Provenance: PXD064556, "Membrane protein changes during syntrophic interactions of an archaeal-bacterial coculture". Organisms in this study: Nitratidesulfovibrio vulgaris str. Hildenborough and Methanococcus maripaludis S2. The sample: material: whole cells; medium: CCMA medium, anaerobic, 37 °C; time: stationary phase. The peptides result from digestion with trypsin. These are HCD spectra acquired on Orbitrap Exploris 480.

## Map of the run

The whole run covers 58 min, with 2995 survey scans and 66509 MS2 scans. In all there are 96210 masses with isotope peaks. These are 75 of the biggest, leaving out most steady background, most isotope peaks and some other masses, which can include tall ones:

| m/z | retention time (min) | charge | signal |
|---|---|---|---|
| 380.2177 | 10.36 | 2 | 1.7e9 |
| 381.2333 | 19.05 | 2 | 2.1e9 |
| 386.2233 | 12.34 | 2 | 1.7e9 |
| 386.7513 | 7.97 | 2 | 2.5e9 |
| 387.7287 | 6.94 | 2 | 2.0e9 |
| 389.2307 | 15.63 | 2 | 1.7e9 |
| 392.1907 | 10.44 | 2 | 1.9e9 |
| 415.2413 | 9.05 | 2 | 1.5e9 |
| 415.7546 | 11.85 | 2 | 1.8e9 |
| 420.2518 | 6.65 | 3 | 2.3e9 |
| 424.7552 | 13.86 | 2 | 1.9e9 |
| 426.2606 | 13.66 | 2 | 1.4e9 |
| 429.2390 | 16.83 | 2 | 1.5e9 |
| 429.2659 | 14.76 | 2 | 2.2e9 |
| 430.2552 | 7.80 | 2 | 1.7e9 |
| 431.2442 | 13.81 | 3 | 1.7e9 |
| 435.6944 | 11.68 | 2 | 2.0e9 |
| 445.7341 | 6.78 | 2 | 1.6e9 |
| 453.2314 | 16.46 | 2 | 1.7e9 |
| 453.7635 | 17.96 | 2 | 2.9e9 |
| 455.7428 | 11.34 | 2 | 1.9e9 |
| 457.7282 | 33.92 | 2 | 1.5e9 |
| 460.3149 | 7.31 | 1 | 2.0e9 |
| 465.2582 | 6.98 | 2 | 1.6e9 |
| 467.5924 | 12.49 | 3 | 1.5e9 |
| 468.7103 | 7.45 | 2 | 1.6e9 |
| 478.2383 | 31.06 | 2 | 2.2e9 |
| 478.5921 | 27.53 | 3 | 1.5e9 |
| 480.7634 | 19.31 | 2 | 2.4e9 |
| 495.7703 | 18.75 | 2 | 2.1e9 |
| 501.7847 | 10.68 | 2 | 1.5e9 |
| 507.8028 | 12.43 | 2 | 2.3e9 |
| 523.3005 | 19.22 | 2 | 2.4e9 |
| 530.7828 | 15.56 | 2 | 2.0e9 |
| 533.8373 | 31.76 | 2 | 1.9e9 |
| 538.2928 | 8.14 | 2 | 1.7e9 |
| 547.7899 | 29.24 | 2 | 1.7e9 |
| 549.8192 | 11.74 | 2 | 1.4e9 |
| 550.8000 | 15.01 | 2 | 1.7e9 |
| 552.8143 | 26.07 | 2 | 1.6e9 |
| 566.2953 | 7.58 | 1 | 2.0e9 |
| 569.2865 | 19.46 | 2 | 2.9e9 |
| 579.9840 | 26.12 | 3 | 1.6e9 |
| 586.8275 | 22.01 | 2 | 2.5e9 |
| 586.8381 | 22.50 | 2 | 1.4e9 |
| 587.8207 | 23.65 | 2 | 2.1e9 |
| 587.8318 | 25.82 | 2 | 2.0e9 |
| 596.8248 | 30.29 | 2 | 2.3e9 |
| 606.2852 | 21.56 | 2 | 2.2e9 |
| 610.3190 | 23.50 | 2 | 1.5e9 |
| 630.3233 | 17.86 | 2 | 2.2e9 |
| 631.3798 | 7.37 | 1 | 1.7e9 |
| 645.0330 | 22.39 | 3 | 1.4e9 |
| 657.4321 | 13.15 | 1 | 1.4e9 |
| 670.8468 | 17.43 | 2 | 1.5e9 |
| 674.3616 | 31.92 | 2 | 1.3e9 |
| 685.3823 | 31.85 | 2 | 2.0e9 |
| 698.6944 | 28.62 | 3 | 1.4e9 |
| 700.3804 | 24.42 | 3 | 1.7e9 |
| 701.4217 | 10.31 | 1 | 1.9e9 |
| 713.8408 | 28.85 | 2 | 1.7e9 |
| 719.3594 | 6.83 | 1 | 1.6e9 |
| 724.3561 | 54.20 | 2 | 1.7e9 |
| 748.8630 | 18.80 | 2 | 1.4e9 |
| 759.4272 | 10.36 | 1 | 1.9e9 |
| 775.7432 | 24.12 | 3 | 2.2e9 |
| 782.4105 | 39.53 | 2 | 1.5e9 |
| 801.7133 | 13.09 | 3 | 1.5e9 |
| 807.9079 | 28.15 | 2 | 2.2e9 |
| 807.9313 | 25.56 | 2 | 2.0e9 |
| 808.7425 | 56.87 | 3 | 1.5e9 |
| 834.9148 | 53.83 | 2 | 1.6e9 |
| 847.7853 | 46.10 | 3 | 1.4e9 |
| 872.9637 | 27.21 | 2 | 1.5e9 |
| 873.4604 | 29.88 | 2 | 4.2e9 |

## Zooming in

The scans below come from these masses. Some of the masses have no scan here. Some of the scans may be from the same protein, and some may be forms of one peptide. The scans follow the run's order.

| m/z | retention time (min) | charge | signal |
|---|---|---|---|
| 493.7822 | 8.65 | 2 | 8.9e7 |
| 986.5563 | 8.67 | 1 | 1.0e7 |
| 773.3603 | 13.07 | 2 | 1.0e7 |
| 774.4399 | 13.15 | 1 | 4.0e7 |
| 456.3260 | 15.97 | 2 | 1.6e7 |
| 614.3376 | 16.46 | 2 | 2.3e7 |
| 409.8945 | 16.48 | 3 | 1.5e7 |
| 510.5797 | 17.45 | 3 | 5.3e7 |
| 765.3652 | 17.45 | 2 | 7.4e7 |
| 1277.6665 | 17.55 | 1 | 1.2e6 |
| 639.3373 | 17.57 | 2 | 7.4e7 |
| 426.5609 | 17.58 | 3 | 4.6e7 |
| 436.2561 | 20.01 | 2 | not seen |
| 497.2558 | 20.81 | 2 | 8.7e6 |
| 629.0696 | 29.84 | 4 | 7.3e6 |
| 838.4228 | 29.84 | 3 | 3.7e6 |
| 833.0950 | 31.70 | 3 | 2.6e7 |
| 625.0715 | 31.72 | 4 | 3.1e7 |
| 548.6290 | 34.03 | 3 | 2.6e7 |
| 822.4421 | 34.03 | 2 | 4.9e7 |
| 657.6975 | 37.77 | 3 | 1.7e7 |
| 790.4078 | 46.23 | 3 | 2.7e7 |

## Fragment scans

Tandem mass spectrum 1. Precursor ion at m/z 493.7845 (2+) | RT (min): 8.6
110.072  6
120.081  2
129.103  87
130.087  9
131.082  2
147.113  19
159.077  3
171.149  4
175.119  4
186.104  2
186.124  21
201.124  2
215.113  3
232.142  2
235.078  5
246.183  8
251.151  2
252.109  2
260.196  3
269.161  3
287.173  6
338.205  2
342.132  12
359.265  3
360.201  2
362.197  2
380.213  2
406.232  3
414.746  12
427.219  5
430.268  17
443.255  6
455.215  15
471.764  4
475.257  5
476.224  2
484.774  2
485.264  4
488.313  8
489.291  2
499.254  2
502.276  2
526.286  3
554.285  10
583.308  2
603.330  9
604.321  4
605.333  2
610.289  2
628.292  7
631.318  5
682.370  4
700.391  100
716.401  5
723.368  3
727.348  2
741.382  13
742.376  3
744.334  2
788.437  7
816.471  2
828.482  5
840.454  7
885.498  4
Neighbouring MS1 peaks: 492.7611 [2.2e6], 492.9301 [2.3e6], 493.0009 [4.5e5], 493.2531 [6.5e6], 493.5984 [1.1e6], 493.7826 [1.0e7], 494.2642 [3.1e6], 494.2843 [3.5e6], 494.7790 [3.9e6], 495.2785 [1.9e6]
Best match: TGKPDEIVK
Confidence: secure, 99%
Competing matches: none in contention
Protein: Methyl coenzyme M reductase, component A2 (atwA, Q6LZK7, Methanococcus maripaludis)
Peak identities: y_1-H2O = 129.103 | y_1-NH3 = 130.087 | a_2 = 131.082 | y_1 = 147.113 | b_2 = 159.077 | internal GK = 186.124 | y_2 = 246.183 | b_3-H2O = 269.161 | b_3 = 287.173 | internal PDE = 342.132 | y_3 = 359.265 | y_7-NH3 2+ = 406.232 | y_7 2+ = 414.746 | y_8 2+ = 443.255 | internal PDEI = 455.215 | prec-H2O 2+ = 484.774 | prec-NH3 2+ = 485.264 | y_4 = 488.313 | b_5 = 499.254 | internal PDEIV = 554.285 | y_5 = 603.330 | b_6-H2O = 610.289 | b_6 = 628.292 | y_6-H2O = 682.370 | y_6 = 700.391 | b_7-H2O = 723.368 | b_7 = 741.382 | y_7 = 828.482 | b_8 = 840.454 | y_8 = 885.498

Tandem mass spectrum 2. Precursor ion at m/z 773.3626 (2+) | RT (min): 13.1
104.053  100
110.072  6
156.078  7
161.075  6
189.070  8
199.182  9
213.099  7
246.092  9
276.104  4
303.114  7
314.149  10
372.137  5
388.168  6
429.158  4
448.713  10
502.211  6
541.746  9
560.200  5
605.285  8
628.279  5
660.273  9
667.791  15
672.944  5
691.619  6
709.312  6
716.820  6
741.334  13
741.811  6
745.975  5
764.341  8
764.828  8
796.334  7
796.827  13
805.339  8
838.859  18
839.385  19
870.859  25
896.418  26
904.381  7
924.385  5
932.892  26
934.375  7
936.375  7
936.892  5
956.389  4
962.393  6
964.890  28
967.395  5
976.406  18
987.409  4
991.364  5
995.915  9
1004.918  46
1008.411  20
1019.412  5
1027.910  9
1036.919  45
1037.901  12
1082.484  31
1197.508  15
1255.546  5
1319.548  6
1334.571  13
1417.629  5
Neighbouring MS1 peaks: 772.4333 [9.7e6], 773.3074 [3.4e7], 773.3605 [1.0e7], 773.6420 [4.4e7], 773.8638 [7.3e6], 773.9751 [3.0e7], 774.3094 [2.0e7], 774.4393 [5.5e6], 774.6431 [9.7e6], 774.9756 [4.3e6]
Best match: ILSEEEKDEM[Oxidation]IGH
Confidence: probable, 90%
Competing matches: none in contention
Protein: Methyl coenzyme M reductase, component A2 (atwA, Q6LZK7, Methanococcus maripaludis)
Peak identities: imm(M) = 104.053 | imm(H) = 110.072 | y_1 = 156.078 | a_2 = 199.182 | y_2 = 213.099 | y_11-CH4SO 2+ = 628.279 | y_11 2+ = 660.273 | y_12 2+ = 716.820 | y_11-CH4SO = 1255.546 | y_11 = 1319.548
Probable second peptide in the scan: GGMGSGMM[Oxidation]QMHDGEGPHRGQNM/3 at m/z 773.31, with b_3 = 246.092 | b_4 = 303.114 | y_5 = 605.285 | y_8 = 896.418 | y_10 = 1082.484 | y_11 = 1197.508 | y_12 = 1334.571

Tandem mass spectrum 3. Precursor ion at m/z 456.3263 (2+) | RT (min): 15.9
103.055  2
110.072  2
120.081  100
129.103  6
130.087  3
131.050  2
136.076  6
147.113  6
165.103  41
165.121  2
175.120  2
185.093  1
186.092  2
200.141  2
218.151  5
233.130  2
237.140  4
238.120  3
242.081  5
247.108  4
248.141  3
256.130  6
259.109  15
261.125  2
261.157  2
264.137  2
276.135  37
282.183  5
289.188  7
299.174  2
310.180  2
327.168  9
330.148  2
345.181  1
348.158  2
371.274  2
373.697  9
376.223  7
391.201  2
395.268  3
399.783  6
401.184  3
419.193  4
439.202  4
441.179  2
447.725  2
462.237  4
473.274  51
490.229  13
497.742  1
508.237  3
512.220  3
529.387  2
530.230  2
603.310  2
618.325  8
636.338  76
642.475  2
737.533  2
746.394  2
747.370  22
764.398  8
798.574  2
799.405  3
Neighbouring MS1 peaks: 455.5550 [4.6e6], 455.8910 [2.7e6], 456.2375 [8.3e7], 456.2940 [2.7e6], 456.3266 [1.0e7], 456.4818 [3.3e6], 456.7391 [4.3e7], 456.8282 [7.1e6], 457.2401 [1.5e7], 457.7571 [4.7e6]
Best match: LGVLRLLK
Confidence: probable, 90%
Competing matches: none in contention
Protein: GatB/Yqey family protein (DVU_1791, Q72B47, Nitratidesulfovibrio vulgaris)
Peak identities: y_1-H2O = 129.103 | y_1-NH3 = 130.087 | y_1 = 147.113 | y_6 2+ = 371.274 | y_7 2+ = 399.783 | y_4 = 529.387 | y_5 = 642.475 | y_7 = 798.574
Probable second peptide in the scan: FQYPSAAK/2 at m/z 456.24, with y_2 = 218.151 | b_2 = 276.135 | y_3 = 289.188 | y_4 = 376.223 | b_3 = 439.202 | y_5 = 473.274 | y_6 = 636.338 | y_7 = 764.398

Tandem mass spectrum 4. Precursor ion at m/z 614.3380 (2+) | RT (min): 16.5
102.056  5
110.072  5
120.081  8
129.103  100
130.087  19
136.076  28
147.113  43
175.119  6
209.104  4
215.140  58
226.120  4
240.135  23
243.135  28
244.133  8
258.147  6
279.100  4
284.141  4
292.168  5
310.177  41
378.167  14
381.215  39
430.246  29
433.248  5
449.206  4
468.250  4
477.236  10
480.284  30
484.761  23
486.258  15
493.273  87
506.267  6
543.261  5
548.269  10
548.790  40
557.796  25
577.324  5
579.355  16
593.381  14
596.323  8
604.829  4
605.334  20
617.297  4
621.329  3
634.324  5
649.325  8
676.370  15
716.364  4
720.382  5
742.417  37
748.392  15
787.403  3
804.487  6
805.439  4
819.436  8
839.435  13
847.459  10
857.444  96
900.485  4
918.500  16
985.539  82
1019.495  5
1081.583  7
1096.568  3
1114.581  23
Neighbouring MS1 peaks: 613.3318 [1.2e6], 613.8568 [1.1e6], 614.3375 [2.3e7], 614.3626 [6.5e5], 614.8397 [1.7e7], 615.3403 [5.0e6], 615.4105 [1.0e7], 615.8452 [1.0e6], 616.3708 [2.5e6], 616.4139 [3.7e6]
Best match: LEKDYVVAYK
Confidence: secure, 99%
Competing matches: none in contention
Protein: GatB/Yqey family protein (DVU_1791, Q72B47, Nitratidesulfovibrio vulgaris)
Peak identities: imm(E) = 102.056 | y_1-H2O = 129.103 | y_1-NH3 = 130.087 | imm(Y) = 136.076 | y_1 = 147.113 | a_2 = 215.140 | internal EK-H2O = 240.135 | b_2 = 243.135 | internal EK = 258.147 | internal DY = 279.100 | y_2-H2O = 292.168 | y_2 = 310.177 | internal DYV = 378.167 | y_3 = 381.215 | internal YVVA = 433.248 | b_4-H2O = 468.250 | internal DYVV = 477.236 | y_4 = 480.284 | y_8-NH3 2+ = 484.761 | b_4 = 486.258 | y_8 2+ = 493.273 | y_9-H2O 2+ = 548.790 | y_9 2+ = 557.796 | y_5 = 579.355 | prec-H2O 2+ = 605.334 | a_5 = 621.329 | b_5 = 649.325 | y_6 = 742.417 | b_6 = 748.392 | y_7-H2O = 839.435 | b_7 = 847.459 | y_7 = 857.444 | b_8-H2O = 900.485 | b_8 = 918.500 | y_8 = 985.539 | y_9-H2O = 1096.568 | y_9 = 1114.581

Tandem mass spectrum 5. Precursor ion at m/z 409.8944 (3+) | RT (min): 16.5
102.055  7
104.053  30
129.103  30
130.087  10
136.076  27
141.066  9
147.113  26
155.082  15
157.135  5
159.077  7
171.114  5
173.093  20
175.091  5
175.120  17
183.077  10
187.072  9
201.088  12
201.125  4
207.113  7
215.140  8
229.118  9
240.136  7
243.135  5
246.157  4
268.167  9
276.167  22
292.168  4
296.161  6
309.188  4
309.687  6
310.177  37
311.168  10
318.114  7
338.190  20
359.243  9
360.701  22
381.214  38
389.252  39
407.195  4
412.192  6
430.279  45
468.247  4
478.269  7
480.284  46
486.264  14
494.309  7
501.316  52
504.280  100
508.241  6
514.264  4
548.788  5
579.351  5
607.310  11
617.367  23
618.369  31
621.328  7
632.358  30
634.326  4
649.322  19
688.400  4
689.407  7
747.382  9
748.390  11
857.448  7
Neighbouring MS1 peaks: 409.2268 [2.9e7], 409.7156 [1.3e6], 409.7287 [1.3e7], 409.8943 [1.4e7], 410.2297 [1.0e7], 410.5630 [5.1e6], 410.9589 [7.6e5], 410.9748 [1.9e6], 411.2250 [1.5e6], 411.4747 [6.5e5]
The same neutral mass as scan 4, in a different charge state and at about the same time. The peaks in common include scan 4's b_5, b_6, y_1, y_2, y_3, y_4, y_5 and y_7.
Best match: LEKDYVVAYK
Confidence: secure, 99%
Competing matches: none in contention
Protein: GatB/Yqey family protein (DVU_1791, Q72B47, Nitratidesulfovibrio vulgaris)
Peak identities: imm(E) = 102.055 | y_1-H2O = 129.103 | y_1-NH3 = 130.087 | imm(Y) = 136.076 | y_1 = 147.113 | a_2 = 215.140 | b_2 = 243.135 | y_2-H2O = 292.168 | y_2 = 310.177 | y_3 = 381.214 | internal KDY = 407.195 | b_4-H2O = 468.247 | y_4 = 480.284 | y_9-H2O 2+ = 548.788 | y_5 = 579.351 | a_5 = 621.328 | b_5 = 649.322 | b_6 = 748.390 | y_7 = 857.448

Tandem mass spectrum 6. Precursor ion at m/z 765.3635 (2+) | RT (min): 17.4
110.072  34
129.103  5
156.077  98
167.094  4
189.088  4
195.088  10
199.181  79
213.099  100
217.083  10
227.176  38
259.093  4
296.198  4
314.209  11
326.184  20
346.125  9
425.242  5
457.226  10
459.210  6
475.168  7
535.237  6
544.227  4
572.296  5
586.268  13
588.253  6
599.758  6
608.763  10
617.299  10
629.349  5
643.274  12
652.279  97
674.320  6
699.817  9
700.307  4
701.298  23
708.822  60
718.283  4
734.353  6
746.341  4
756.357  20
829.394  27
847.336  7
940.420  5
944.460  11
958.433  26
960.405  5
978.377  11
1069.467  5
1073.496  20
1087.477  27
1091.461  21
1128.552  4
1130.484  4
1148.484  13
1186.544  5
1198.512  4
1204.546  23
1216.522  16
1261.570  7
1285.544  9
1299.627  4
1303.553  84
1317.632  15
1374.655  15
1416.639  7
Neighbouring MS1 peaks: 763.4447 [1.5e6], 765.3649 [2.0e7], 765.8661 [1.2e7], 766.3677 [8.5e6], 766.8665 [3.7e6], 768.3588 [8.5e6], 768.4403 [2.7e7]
Against scan 2, this peptide measures about 16.00 Da lighter. Shared peaks include that scan's y_1 and y_2. Moved by the same mass, divided by the ion's charge: scan 2's y_11 to 1303.553, y_11 2+ to 652.279, y_12 2+ to 708.822.
Best match: ILSEEEKDEMIGH
Confidence: secure, 99%
Competing matches: none in contention
Protein: Methyl coenzyme M reductase, component A2 (atwA, Q6LZK7, Methanococcus maripaludis)
Peak identities: imm(H) = 110.072 | y_1 = 156.077 | internal SE-CO = 189.088 | y_2-H2O = 195.088 | a_2 = 199.181 | y_2 = 213.099 | internal SE = 217.083 | b_2 = 227.176 | internal EE = 259.093 | b_3-H2O = 296.198 | b_3 = 314.209 | y_3 = 326.184 | internal SEE = 346.125 | b_4-H2O = 425.242 | y_4 = 457.226 | internal LSEE = 459.210 | internal SEEE = 475.168 | y_9-H2O 2+ = 535.237 | b_5 = 572.296 | y_5 = 586.268 | y_10-H2O 2+ = 599.758 | y_10 2+ = 608.763 | y_11-H2O 2+ = 643.274 | y_11 2+ = 652.279 | y_12-H2O 2+ = 699.817 | y_12-NH3 2+ = 700.307 | y_6 = 701.298 | y_12 2+ = 708.822 | prec-H2O 2+ = 756.357 | y_7 = 829.394 | y_8-H2O = 940.420 | b_8 = 944.460 | y_8 = 958.433 | y_9-H2O = 1069.467 | b_9 = 1073.496 | y_9 = 1087.477 | b_10-H2O = 1186.544 | y_10-H2O = 1198.512 | b_10 = 1204.546 | y_10 = 1216.522 | y_11-H2O = 1285.544 | b_11-H2O = 1299.627 | y_11 = 1303.553 | b_11 = 1317.632 | b_12 = 1374.655 | y_12 = 1416.639

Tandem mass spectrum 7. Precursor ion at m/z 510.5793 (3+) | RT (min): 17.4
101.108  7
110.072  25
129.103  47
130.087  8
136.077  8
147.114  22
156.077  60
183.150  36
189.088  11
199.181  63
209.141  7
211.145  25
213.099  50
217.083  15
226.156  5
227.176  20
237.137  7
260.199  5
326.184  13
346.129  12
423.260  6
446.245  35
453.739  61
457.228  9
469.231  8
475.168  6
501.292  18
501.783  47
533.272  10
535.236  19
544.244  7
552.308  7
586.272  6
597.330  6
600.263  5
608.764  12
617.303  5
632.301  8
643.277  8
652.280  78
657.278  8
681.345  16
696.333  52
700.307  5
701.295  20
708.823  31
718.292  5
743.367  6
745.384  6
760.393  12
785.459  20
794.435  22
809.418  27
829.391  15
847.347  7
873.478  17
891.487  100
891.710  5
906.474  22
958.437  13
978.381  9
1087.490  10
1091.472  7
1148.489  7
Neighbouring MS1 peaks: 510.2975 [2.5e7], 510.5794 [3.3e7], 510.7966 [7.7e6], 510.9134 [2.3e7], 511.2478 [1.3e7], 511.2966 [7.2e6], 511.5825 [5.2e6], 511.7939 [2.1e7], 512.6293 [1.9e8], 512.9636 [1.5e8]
The same neutral mass as scan 6, at another charge and at about the same time. Shared peaks include that scan's y_4, y_5, y_6, y_7, y_8, y_10 2+, y_11 2+ and y_12 2+.
Best match: ILSEEEKDEMIGH
Confidence: secure, 99%
Competing matches: none in contention
Protein: Methyl coenzyme M reductase, component A2 (atwA, Q6LZK7, Methanococcus maripaludis)
Peak identities: imm(K) = 101.108 | imm(H) = 110.072 | y_1 = 156.077 | a_2 = 199.181 | y_2 = 213.099 | b_2 = 227.176 | y_3 = 326.184 | internal SEE = 346.129 | y_4 = 457.228 | internal SEEE = 475.168 | y_9-H2O 2+ = 535.236 | y_9 2+ = 544.244 | y_5 = 586.272 | y_10 2+ = 608.764 | y_11-H2O 2+ = 643.277 | y_11 2+ = 652.280 | y_12-NH3 2+ = 700.307 | y_6 = 701.295 | y_12 2+ = 708.823 | y_7 = 829.391 | y_8 = 958.437
Probable second peptide in the scan: IPIYQETR/2 at m/z 510.28, with b_2 = 211.145 | y_4 = 533.272 | y_5 = 696.333 | y_6 = 809.418 | y_7 = 906.474

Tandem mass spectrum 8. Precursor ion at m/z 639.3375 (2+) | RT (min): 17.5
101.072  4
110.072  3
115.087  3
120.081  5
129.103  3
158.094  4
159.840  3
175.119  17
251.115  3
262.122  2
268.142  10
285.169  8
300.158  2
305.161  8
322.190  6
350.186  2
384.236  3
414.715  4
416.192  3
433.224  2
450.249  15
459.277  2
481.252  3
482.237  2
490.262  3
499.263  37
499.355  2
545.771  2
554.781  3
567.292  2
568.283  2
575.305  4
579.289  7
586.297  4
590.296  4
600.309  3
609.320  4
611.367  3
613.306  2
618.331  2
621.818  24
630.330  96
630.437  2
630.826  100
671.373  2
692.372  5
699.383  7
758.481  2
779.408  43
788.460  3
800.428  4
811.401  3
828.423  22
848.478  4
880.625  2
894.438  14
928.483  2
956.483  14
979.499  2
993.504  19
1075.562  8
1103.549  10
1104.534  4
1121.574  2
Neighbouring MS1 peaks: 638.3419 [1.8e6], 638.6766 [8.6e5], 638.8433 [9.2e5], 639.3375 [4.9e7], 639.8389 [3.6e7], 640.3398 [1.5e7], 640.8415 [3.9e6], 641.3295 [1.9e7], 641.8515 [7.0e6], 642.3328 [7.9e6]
Best match: QRVDSIEQFR
Confidence: secure, 99%
Competing matches: none in contention
Protein: GatB/Yqey family protein (DVU_1791, Q72B47, Nitratidesulfovibrio vulgaris)
Peak identities: a_1 = 101.072 | imm(F) = 120.081 | y_1-NH3 = 158.094 | y_1 = 175.119 | b_2-NH3 = 268.142 | b_2 = 285.169 | y_2-NH3 = 305.161 | y_2 = 322.190 | b_3 = 384.236 | b_7 2+ = 414.715 | y_3-NH3 = 433.224 | y_3 = 450.249 | b_4-H2O = 481.252 | b_4-NH3 = 482.237 | b_4 = 499.263 | b_5-H2O = 568.283 | y_9 2+ = 575.305 | y_4 = 579.289 | b_5 = 586.297 | prec-H2O 2+ = 630.330 | prec-NH3 2+ = 630.826 | y_5 = 692.372 | b_6 = 699.383 | y_6 = 779.408 | a_7 = 800.428 | b_7-NH3 = 811.401 | b_7 = 828.423 | y_7 = 894.438 | a_8 = 928.483 | b_8 = 956.483 | y_8 = 993.504 | a_9 = 1075.562 | b_9 = 1103.549

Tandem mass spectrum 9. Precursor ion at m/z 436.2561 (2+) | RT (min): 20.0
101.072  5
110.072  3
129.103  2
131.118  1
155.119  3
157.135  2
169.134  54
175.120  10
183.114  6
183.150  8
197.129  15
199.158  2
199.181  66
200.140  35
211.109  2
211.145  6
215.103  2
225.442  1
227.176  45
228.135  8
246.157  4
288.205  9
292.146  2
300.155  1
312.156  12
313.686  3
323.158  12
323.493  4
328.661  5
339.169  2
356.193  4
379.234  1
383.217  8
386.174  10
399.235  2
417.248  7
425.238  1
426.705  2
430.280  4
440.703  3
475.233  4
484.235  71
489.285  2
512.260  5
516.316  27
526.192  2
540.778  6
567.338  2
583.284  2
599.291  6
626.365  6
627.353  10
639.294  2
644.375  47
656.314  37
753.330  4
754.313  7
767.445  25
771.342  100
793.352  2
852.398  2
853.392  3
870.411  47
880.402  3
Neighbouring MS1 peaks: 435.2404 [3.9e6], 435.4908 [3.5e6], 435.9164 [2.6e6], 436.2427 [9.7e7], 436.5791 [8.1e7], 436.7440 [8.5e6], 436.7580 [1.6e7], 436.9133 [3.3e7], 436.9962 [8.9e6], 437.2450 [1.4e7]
Best match: NLQVELR
Confidence: secure, 99%
Competing matches: none in contention
Protein: GatB/Yqey family protein (DVU_1791, Q72B47, Nitratidesulfovibrio vulgaris)
Peak identities: imm(Q) = 101.072 | y_1 = 175.120 | a_2 = 200.140 | b_2-NH3 = 211.109 | b_2 = 228.135 | y_2 = 288.205 | y_5-H2O 2+ = 313.686 | b_3-NH3 = 339.169 | b_3 = 356.193 | y_6 2+ = 379.234 | y_3-H2O = 399.235 | y_3 = 417.248 | y_4 = 516.316 | y_5-H2O = 626.365 | y_5-NH3 = 627.353 | y_5 = 644.375
Probable second peptide in the scan: ILLPVDGSEHAR/3 at m/z 436.24, with b_2 = 227.176 | y_2 = 246.157 | y_3 = 383.217 | y_4 = 512.260 | y_5 = 599.291 | y_6 = 656.314 | y_7 = 771.342 | y_8 = 870.411

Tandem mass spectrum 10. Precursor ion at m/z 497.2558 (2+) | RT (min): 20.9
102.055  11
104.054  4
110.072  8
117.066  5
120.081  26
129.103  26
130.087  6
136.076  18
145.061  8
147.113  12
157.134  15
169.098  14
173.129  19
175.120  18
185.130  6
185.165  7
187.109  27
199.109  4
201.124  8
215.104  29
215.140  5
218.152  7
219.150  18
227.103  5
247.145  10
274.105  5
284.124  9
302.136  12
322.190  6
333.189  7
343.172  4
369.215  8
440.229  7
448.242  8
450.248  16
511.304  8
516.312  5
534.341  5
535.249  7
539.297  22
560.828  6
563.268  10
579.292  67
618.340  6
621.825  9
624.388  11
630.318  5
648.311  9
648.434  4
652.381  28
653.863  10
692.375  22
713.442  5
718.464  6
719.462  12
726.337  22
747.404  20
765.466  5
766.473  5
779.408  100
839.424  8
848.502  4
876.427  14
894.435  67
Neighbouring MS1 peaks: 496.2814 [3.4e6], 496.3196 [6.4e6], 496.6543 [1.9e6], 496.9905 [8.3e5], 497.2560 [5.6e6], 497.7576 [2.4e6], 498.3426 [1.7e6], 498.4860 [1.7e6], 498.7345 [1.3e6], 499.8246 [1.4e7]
Compared with scan 8, the neutral mass is about 284.16 Da lighter. Recurring here: scan 8's y_1, y_2, y_3, y_4, y_5, y_6 and y_7. Shifted by that mass: that scan's b_4 to 215.104 (b_2 here), b_5 to 302.136 (b_3 here).
Best match: VDSIEQFR
Confidence: secure, 99%
Competing matches: none in contention
Protein: GatB/Yqey family protein (DVU_1791, Q72B47, Nitratidesulfovibrio vulgaris)
Peak identities: imm(E) = 102.055 | imm(F) = 120.081 | internal SI-CO = 173.129 | y_1 = 175.120 | a_2 = 187.109 | internal SI = 201.124 | b_2 = 215.104 | b_3-H2O = 284.124 | b_3 = 302.136 | y_2 = 322.190 | y_3 = 450.248 | y_4 = 579.292 | y_5 = 692.375 | y_6 = 779.408 | y_7-H2O = 876.427 | y_7 = 894.435
Probable second peptide in the scan: GREPVLIYDTEAK/3 at m/z 497.60, with y_1 = 147.113 | y_2 = 218.152 | b_3 = 343.172 | b_4 = 440.229 | y_4 = 448.242 | b_5 = 539.297 | y_5 = 563.268 | b_6 = 652.381 | y_6 = 726.337 | b_7 = 765.466 | y_7 = 839.424

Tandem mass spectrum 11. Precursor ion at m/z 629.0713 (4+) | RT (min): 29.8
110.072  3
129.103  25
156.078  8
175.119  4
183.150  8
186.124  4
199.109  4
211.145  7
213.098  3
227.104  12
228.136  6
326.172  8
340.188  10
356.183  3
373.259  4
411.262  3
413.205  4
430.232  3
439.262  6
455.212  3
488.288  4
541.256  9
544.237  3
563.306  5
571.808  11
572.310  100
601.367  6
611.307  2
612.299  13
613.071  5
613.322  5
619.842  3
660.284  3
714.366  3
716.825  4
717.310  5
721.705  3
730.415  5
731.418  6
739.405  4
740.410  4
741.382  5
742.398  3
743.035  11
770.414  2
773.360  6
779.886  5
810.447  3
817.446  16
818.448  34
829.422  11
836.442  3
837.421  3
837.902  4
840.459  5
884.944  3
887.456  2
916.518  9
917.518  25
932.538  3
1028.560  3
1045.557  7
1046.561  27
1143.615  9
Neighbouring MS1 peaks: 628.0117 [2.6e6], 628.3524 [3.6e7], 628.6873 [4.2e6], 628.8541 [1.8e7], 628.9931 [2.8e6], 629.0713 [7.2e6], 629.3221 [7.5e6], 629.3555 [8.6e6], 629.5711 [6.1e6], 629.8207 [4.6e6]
Against scan 2, the neutral mass is about 967.55 Da heavier. Shared peaks include scan 2's y_1, y_2, y_11 2+ and y_12 2+.
Best match: TGKPDEIVKILSEEEKDEM[Oxidation]IGH
Confidence: probable, 90%
Competing matches: none in contention
Protein: Methyl coenzyme M reductase, component A2 (atwA, Q6LZK7, Methanococcus maripaludis)
Peak identities: imm(H) = 110.072 | y_1 = 156.078 | y_2 = 213.098 | y_4-H2O = 455.212 | prec-CH4SO 4+ = 613.071 | prec-CH4SO 4+ isotope = 613.322 | y_11 2+ = 660.284 | y_12 2+ = 716.825 | b_7 = 741.382 | y_19 3+ = 743.035 | b_14 2+ = 770.414 | y_13 2+ = 773.360 | y_14 2+ = 837.421 | b_8 = 840.459

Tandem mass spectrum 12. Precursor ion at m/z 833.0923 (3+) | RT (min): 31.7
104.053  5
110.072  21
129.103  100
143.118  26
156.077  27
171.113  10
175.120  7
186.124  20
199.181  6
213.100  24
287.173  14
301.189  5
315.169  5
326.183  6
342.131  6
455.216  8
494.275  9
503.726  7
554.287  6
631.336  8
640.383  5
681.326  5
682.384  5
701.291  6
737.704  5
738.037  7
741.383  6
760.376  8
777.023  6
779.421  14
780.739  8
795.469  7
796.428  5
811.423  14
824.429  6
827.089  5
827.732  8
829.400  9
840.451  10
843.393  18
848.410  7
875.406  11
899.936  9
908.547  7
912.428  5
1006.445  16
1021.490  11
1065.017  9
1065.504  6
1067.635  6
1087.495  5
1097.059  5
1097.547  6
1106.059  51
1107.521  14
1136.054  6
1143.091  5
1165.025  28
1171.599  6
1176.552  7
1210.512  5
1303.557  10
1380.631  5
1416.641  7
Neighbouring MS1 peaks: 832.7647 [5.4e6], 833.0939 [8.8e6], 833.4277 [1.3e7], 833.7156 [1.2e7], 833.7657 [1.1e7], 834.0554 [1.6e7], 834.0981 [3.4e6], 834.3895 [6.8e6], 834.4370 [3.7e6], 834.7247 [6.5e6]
Against scan 11, this peptide measures about 16.00 Da lighter. Recurring here: that scan's b_7, b_8, y_1 and y_2. Shifted by that mass, divided by the ion's charge: scan 11's y_19 3+ to 737.704.
Best match: TGKPDEIVKILSEEEKDEMIGH
Confidence: probable, 90%
Competing matches: none in contention
Protein: Methyl coenzyme M reductase, component A2 (atwA, Q6LZK7, Methanococcus maripaludis)
Peak identities: imm(M) = 104.053 | imm(H) = 110.072 | y_1 = 156.077 | y_2 = 213.100 | b_3 = 287.173 | y_3 = 326.183 | internal PDE = 342.131 | internal PDEI = 455.216 | internal PDEIV = 554.287 | internal PDEIVK = 682.384 | y_6 = 701.291 | y_19 3+ = 737.704 | y_19 3+ isotope = 738.037 | b_7 = 741.383 | prec-H2O 3+ = 827.089 | y_7 = 829.400 | b_8 = 840.451 | y_19-H2O 2+ = 1097.059 | y_19-NH3 2+ = 1097.547 | y_19 2+ = 1106.059 | b_20 2+ = 1143.091 | b_21 2+ = 1171.599 | y_11 = 1303.557 | y_12 = 1416.641
Probable second peptide in the scan: AVDGDGWLHSGDLGIMDEHGYVR/3 at m/z 833.72, with b_2 = 171.113 | y_1 = 175.120 | y_4 = 494.275 | y_5 = 631.336 | y_6 = 760.376 | y_7 = 875.406 | y_8 = 1006.445 | y_10 = 1176.552 | b_14 = 1380.631

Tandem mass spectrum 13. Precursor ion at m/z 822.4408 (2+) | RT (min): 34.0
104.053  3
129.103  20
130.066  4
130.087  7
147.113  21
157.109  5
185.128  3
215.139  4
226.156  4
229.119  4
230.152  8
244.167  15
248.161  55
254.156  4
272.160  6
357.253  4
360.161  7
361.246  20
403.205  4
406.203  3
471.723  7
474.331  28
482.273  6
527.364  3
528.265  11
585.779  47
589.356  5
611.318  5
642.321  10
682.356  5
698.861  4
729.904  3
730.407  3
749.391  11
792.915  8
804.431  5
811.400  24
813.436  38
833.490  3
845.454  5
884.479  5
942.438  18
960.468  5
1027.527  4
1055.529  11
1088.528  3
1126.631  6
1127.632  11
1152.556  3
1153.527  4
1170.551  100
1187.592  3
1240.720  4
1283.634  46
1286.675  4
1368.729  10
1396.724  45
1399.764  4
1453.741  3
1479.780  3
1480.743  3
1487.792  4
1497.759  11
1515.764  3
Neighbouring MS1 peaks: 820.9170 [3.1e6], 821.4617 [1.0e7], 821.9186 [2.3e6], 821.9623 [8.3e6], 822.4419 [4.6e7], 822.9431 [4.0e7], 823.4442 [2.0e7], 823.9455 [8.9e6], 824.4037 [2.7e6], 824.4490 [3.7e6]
Best match: RPVEEAEMLDLLTK
Confidence: secure, 99%
Competing matches: none in contention
Protein: GatB/Yqey family protein (DVU_1791, Q72B47, Nitratidesulfovibrio vulgaris)
Peak identities: imm(M) = 104.053 | y_1-H2O = 129.103 | y_1-NH3 = 130.087 | y_1 = 147.113 | internal LT = 215.139 | internal VE = 229.119 | y_2-H2O = 230.152 | y_2 = 248.161 | internal MLD = 360.161 | y_3 = 361.246 | b_7 2+ = 406.203 | b_8 2+ = 471.723 | y_4 = 474.331 | b_4 = 482.273 | b_9 2+ = 528.265 | b_10 2+ = 585.779 | y_5 = 589.356 | b_5 = 611.318 | b_11 2+ = 642.321 | b_6 = 682.356 | b_12 2+ = 698.861 | b_13 2+ = 749.391 | b_7 = 811.400 | prec-H2O 2+ = 813.436 | y_7 = 833.490 | b_8 = 942.438 | a_9 = 1027.527 | b_9 = 1055.529 | b_10-NH3 = 1153.527 | b_10 = 1170.551 | b_11 = 1283.634 | a_12 = 1368.729 | b_12 = 1396.724 | b_13-NH3 = 1480.743 | b_13 = 1497.759
Probable second peptide in the scan: LASMISEFHVAVLPK/2 at m/z 821.46, with b_2 = 185.128 | y_2 = 244.167 | b_3 = 272.160 | y_3 = 357.253 | b_4 = 403.205 | y_10 = 1126.631

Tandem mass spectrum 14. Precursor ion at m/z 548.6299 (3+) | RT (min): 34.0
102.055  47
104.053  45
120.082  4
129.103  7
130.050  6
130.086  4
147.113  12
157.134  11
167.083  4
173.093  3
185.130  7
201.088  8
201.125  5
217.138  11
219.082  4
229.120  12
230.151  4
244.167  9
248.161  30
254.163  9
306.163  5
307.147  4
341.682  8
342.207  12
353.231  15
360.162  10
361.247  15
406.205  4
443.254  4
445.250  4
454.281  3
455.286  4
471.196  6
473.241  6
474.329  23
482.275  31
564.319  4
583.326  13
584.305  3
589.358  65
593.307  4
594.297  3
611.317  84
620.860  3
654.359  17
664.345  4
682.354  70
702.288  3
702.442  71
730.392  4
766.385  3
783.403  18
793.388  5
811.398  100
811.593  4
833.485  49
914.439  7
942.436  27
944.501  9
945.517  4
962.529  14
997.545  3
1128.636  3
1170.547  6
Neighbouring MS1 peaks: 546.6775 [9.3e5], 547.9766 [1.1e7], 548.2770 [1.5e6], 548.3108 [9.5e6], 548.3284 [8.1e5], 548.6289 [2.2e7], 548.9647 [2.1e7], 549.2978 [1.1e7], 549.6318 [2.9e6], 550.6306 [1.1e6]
The same neutral mass as scan 13, at another charge and at about the same time. The peaks in common include scan 13's b_8, b_10, y_1, y_2, y_3, y_4, y_5 and y_7.
Best match: RPVEEAEMLDLLTK
Confidence: secure, 99%
Competing matches: none in contention
Protein: GatB/Yqey family protein (DVU_1791, Q72B47, Nitratidesulfovibrio vulgaris)
Peak identities: imm(E) = 102.055 | imm(M) = 104.053 | y_1-H2O = 129.103 | y_1-NH3 = 130.086 | y_1 = 147.113 | internal EA-CO = 173.093 | internal EA = 201.088 | internal VE-CO = 201.125 | internal VE = 229.120 | y_2-H2O = 230.151 | y_2 = 248.161 | b_2 = 254.163 | b_5 2+ = 306.163 | b_6 2+ = 341.682 | b_3 = 353.231 | internal MLD = 360.162 | y_3 = 361.247 | b_7 2+ = 406.205 | internal DLLT = 443.254 | a_4 = 454.281 | internal LDLL = 455.286 | internal MLDL = 473.241 | y_4 = 474.329 | b_4 = 482.275 | a_5 = 583.326 | y_5 = 589.358 | b_5-H2O = 593.307 | b_5 = 611.317 | a_6 = 654.359 | b_6-H2O = 664.345 | b_6 = 682.354 | y_6 = 702.442 | a_7 = 783.403 | b_7-H2O = 793.388 | b_7 = 811.398 | y_7 = 833.485 | a_8 = 914.439 | b_8 = 942.436 | y_8 = 962.529 | b_10 = 1170.547

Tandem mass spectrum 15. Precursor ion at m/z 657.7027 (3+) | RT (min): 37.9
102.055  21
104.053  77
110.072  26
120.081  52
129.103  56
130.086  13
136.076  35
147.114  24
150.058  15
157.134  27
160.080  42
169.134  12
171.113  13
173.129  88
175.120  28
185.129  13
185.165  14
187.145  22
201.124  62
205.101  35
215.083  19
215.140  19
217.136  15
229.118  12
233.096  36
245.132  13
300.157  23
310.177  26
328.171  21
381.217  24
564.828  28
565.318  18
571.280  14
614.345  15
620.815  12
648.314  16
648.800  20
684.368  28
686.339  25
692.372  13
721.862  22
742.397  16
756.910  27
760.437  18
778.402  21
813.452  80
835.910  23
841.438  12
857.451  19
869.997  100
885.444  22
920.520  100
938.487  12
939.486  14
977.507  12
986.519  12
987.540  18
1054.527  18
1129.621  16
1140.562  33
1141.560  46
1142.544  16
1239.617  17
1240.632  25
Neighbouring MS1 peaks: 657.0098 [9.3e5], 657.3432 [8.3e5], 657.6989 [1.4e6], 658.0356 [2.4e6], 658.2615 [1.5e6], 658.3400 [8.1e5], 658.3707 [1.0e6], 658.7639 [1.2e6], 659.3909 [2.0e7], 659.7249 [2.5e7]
Against scan 4, the neutral mass is about 743.42 Da heavier. Shared peaks include that scan's y_1, y_2, y_3 and y_7.
Best match: MTLIERLEKDYVVAYK
Confidence: probable, 90%
Competing matches: none in contention
Protein: GatB/Yqey family protein (DVU_1791, Q72B47, Nitratidesulfovibrio vulgaris)
Peak identities: imm(E) = 102.055 | imm(M) = 104.053 | y_1-H2O = 129.103 | y_1-NH3 = 130.086 | imm(Y) = 136.076 | y_1 = 147.114 | a_2 = 205.101 | b_2-H2O = 215.083 | b_2 = 233.096 | y_2 = 310.177 | b_3-H2O = 328.171 | y_3 = 381.217 | y_10 2+ = 614.345 | y_12 2+ = 756.910 | y_13 2+ = 813.452 | y_7 = 857.451 | y_14 2+ = 869.997 | y_15 2+ = 920.520

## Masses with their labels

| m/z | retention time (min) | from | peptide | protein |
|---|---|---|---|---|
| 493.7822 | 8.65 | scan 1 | TGKPDEIVK | atwA |
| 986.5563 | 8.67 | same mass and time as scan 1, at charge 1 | TGKPDEIVK | atwA |
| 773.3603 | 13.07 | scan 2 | ILSEEEKDEM[Oxidation]IGH | atwA |
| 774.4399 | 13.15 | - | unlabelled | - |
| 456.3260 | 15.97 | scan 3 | LGVLRLLK | GatB/Yqey family protein (Q72B47) |
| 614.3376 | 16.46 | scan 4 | LEKDYVVAYK | GatB/Yqey family protein (Q72B47) |
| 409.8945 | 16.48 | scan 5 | LEKDYVVAYK | GatB/Yqey family protein (Q72B47) |
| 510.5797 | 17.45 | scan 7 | ILSEEEKDEMIGH | atwA |
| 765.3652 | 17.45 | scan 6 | ILSEEEKDEMIGH | atwA |
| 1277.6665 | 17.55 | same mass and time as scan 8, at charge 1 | QRVDSIEQFR | GatB/Yqey family protein (Q72B47) |
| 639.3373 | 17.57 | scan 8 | QRVDSIEQFR | GatB/Yqey family protein (Q72B47) |
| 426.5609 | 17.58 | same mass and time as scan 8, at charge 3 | QRVDSIEQFR | GatB/Yqey family protein (Q72B47) |
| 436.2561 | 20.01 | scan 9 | NLQVELR | GatB/Yqey family protein (Q72B47) |
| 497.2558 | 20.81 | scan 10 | VDSIEQFR | GatB/Yqey family protein (Q72B47) |
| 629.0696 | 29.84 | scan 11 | TGKPDEIVKILSEEEKDEM[Oxidation]IGH | atwA |
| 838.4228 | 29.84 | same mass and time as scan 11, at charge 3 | TGKPDEIVKILSEEEKDEM[Oxidation]IGH | atwA |
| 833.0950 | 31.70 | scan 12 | TGKPDEIVKILSEEEKDEMIGH | atwA |
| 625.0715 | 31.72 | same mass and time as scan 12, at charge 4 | TGKPDEIVKILSEEEKDEMIGH | atwA |
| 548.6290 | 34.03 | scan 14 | RPVEEAEMLDLLTK | GatB/Yqey family protein (Q72B47) |
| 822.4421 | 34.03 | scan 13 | RPVEEAEMLDLLTK | GatB/Yqey family protein (Q72B47) |
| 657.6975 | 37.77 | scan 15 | MTLIERLEKDYVVAYK | GatB/Yqey family protein (Q72B47) |
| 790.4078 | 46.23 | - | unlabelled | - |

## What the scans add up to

- Scans 1, 2, 6, 7, 11 and 12: 3 peptides of Methyl coenzyme M reductase, component A2 (atwA, Q6LZK7, Methanococcus maripaludis). These scans cover residues 510-531 of its 531 residues.
- Scans 3, 4, 5, 8, 9, 10, 13, 14 and 15: 7 peptides of GatB/Yqey family protein (DVU_1791, Q72B47, Nitratidesulfovibrio vulgaris). These scans cover residues 1-16, 23-30, 35-55 and 59-68 of its 149 residues.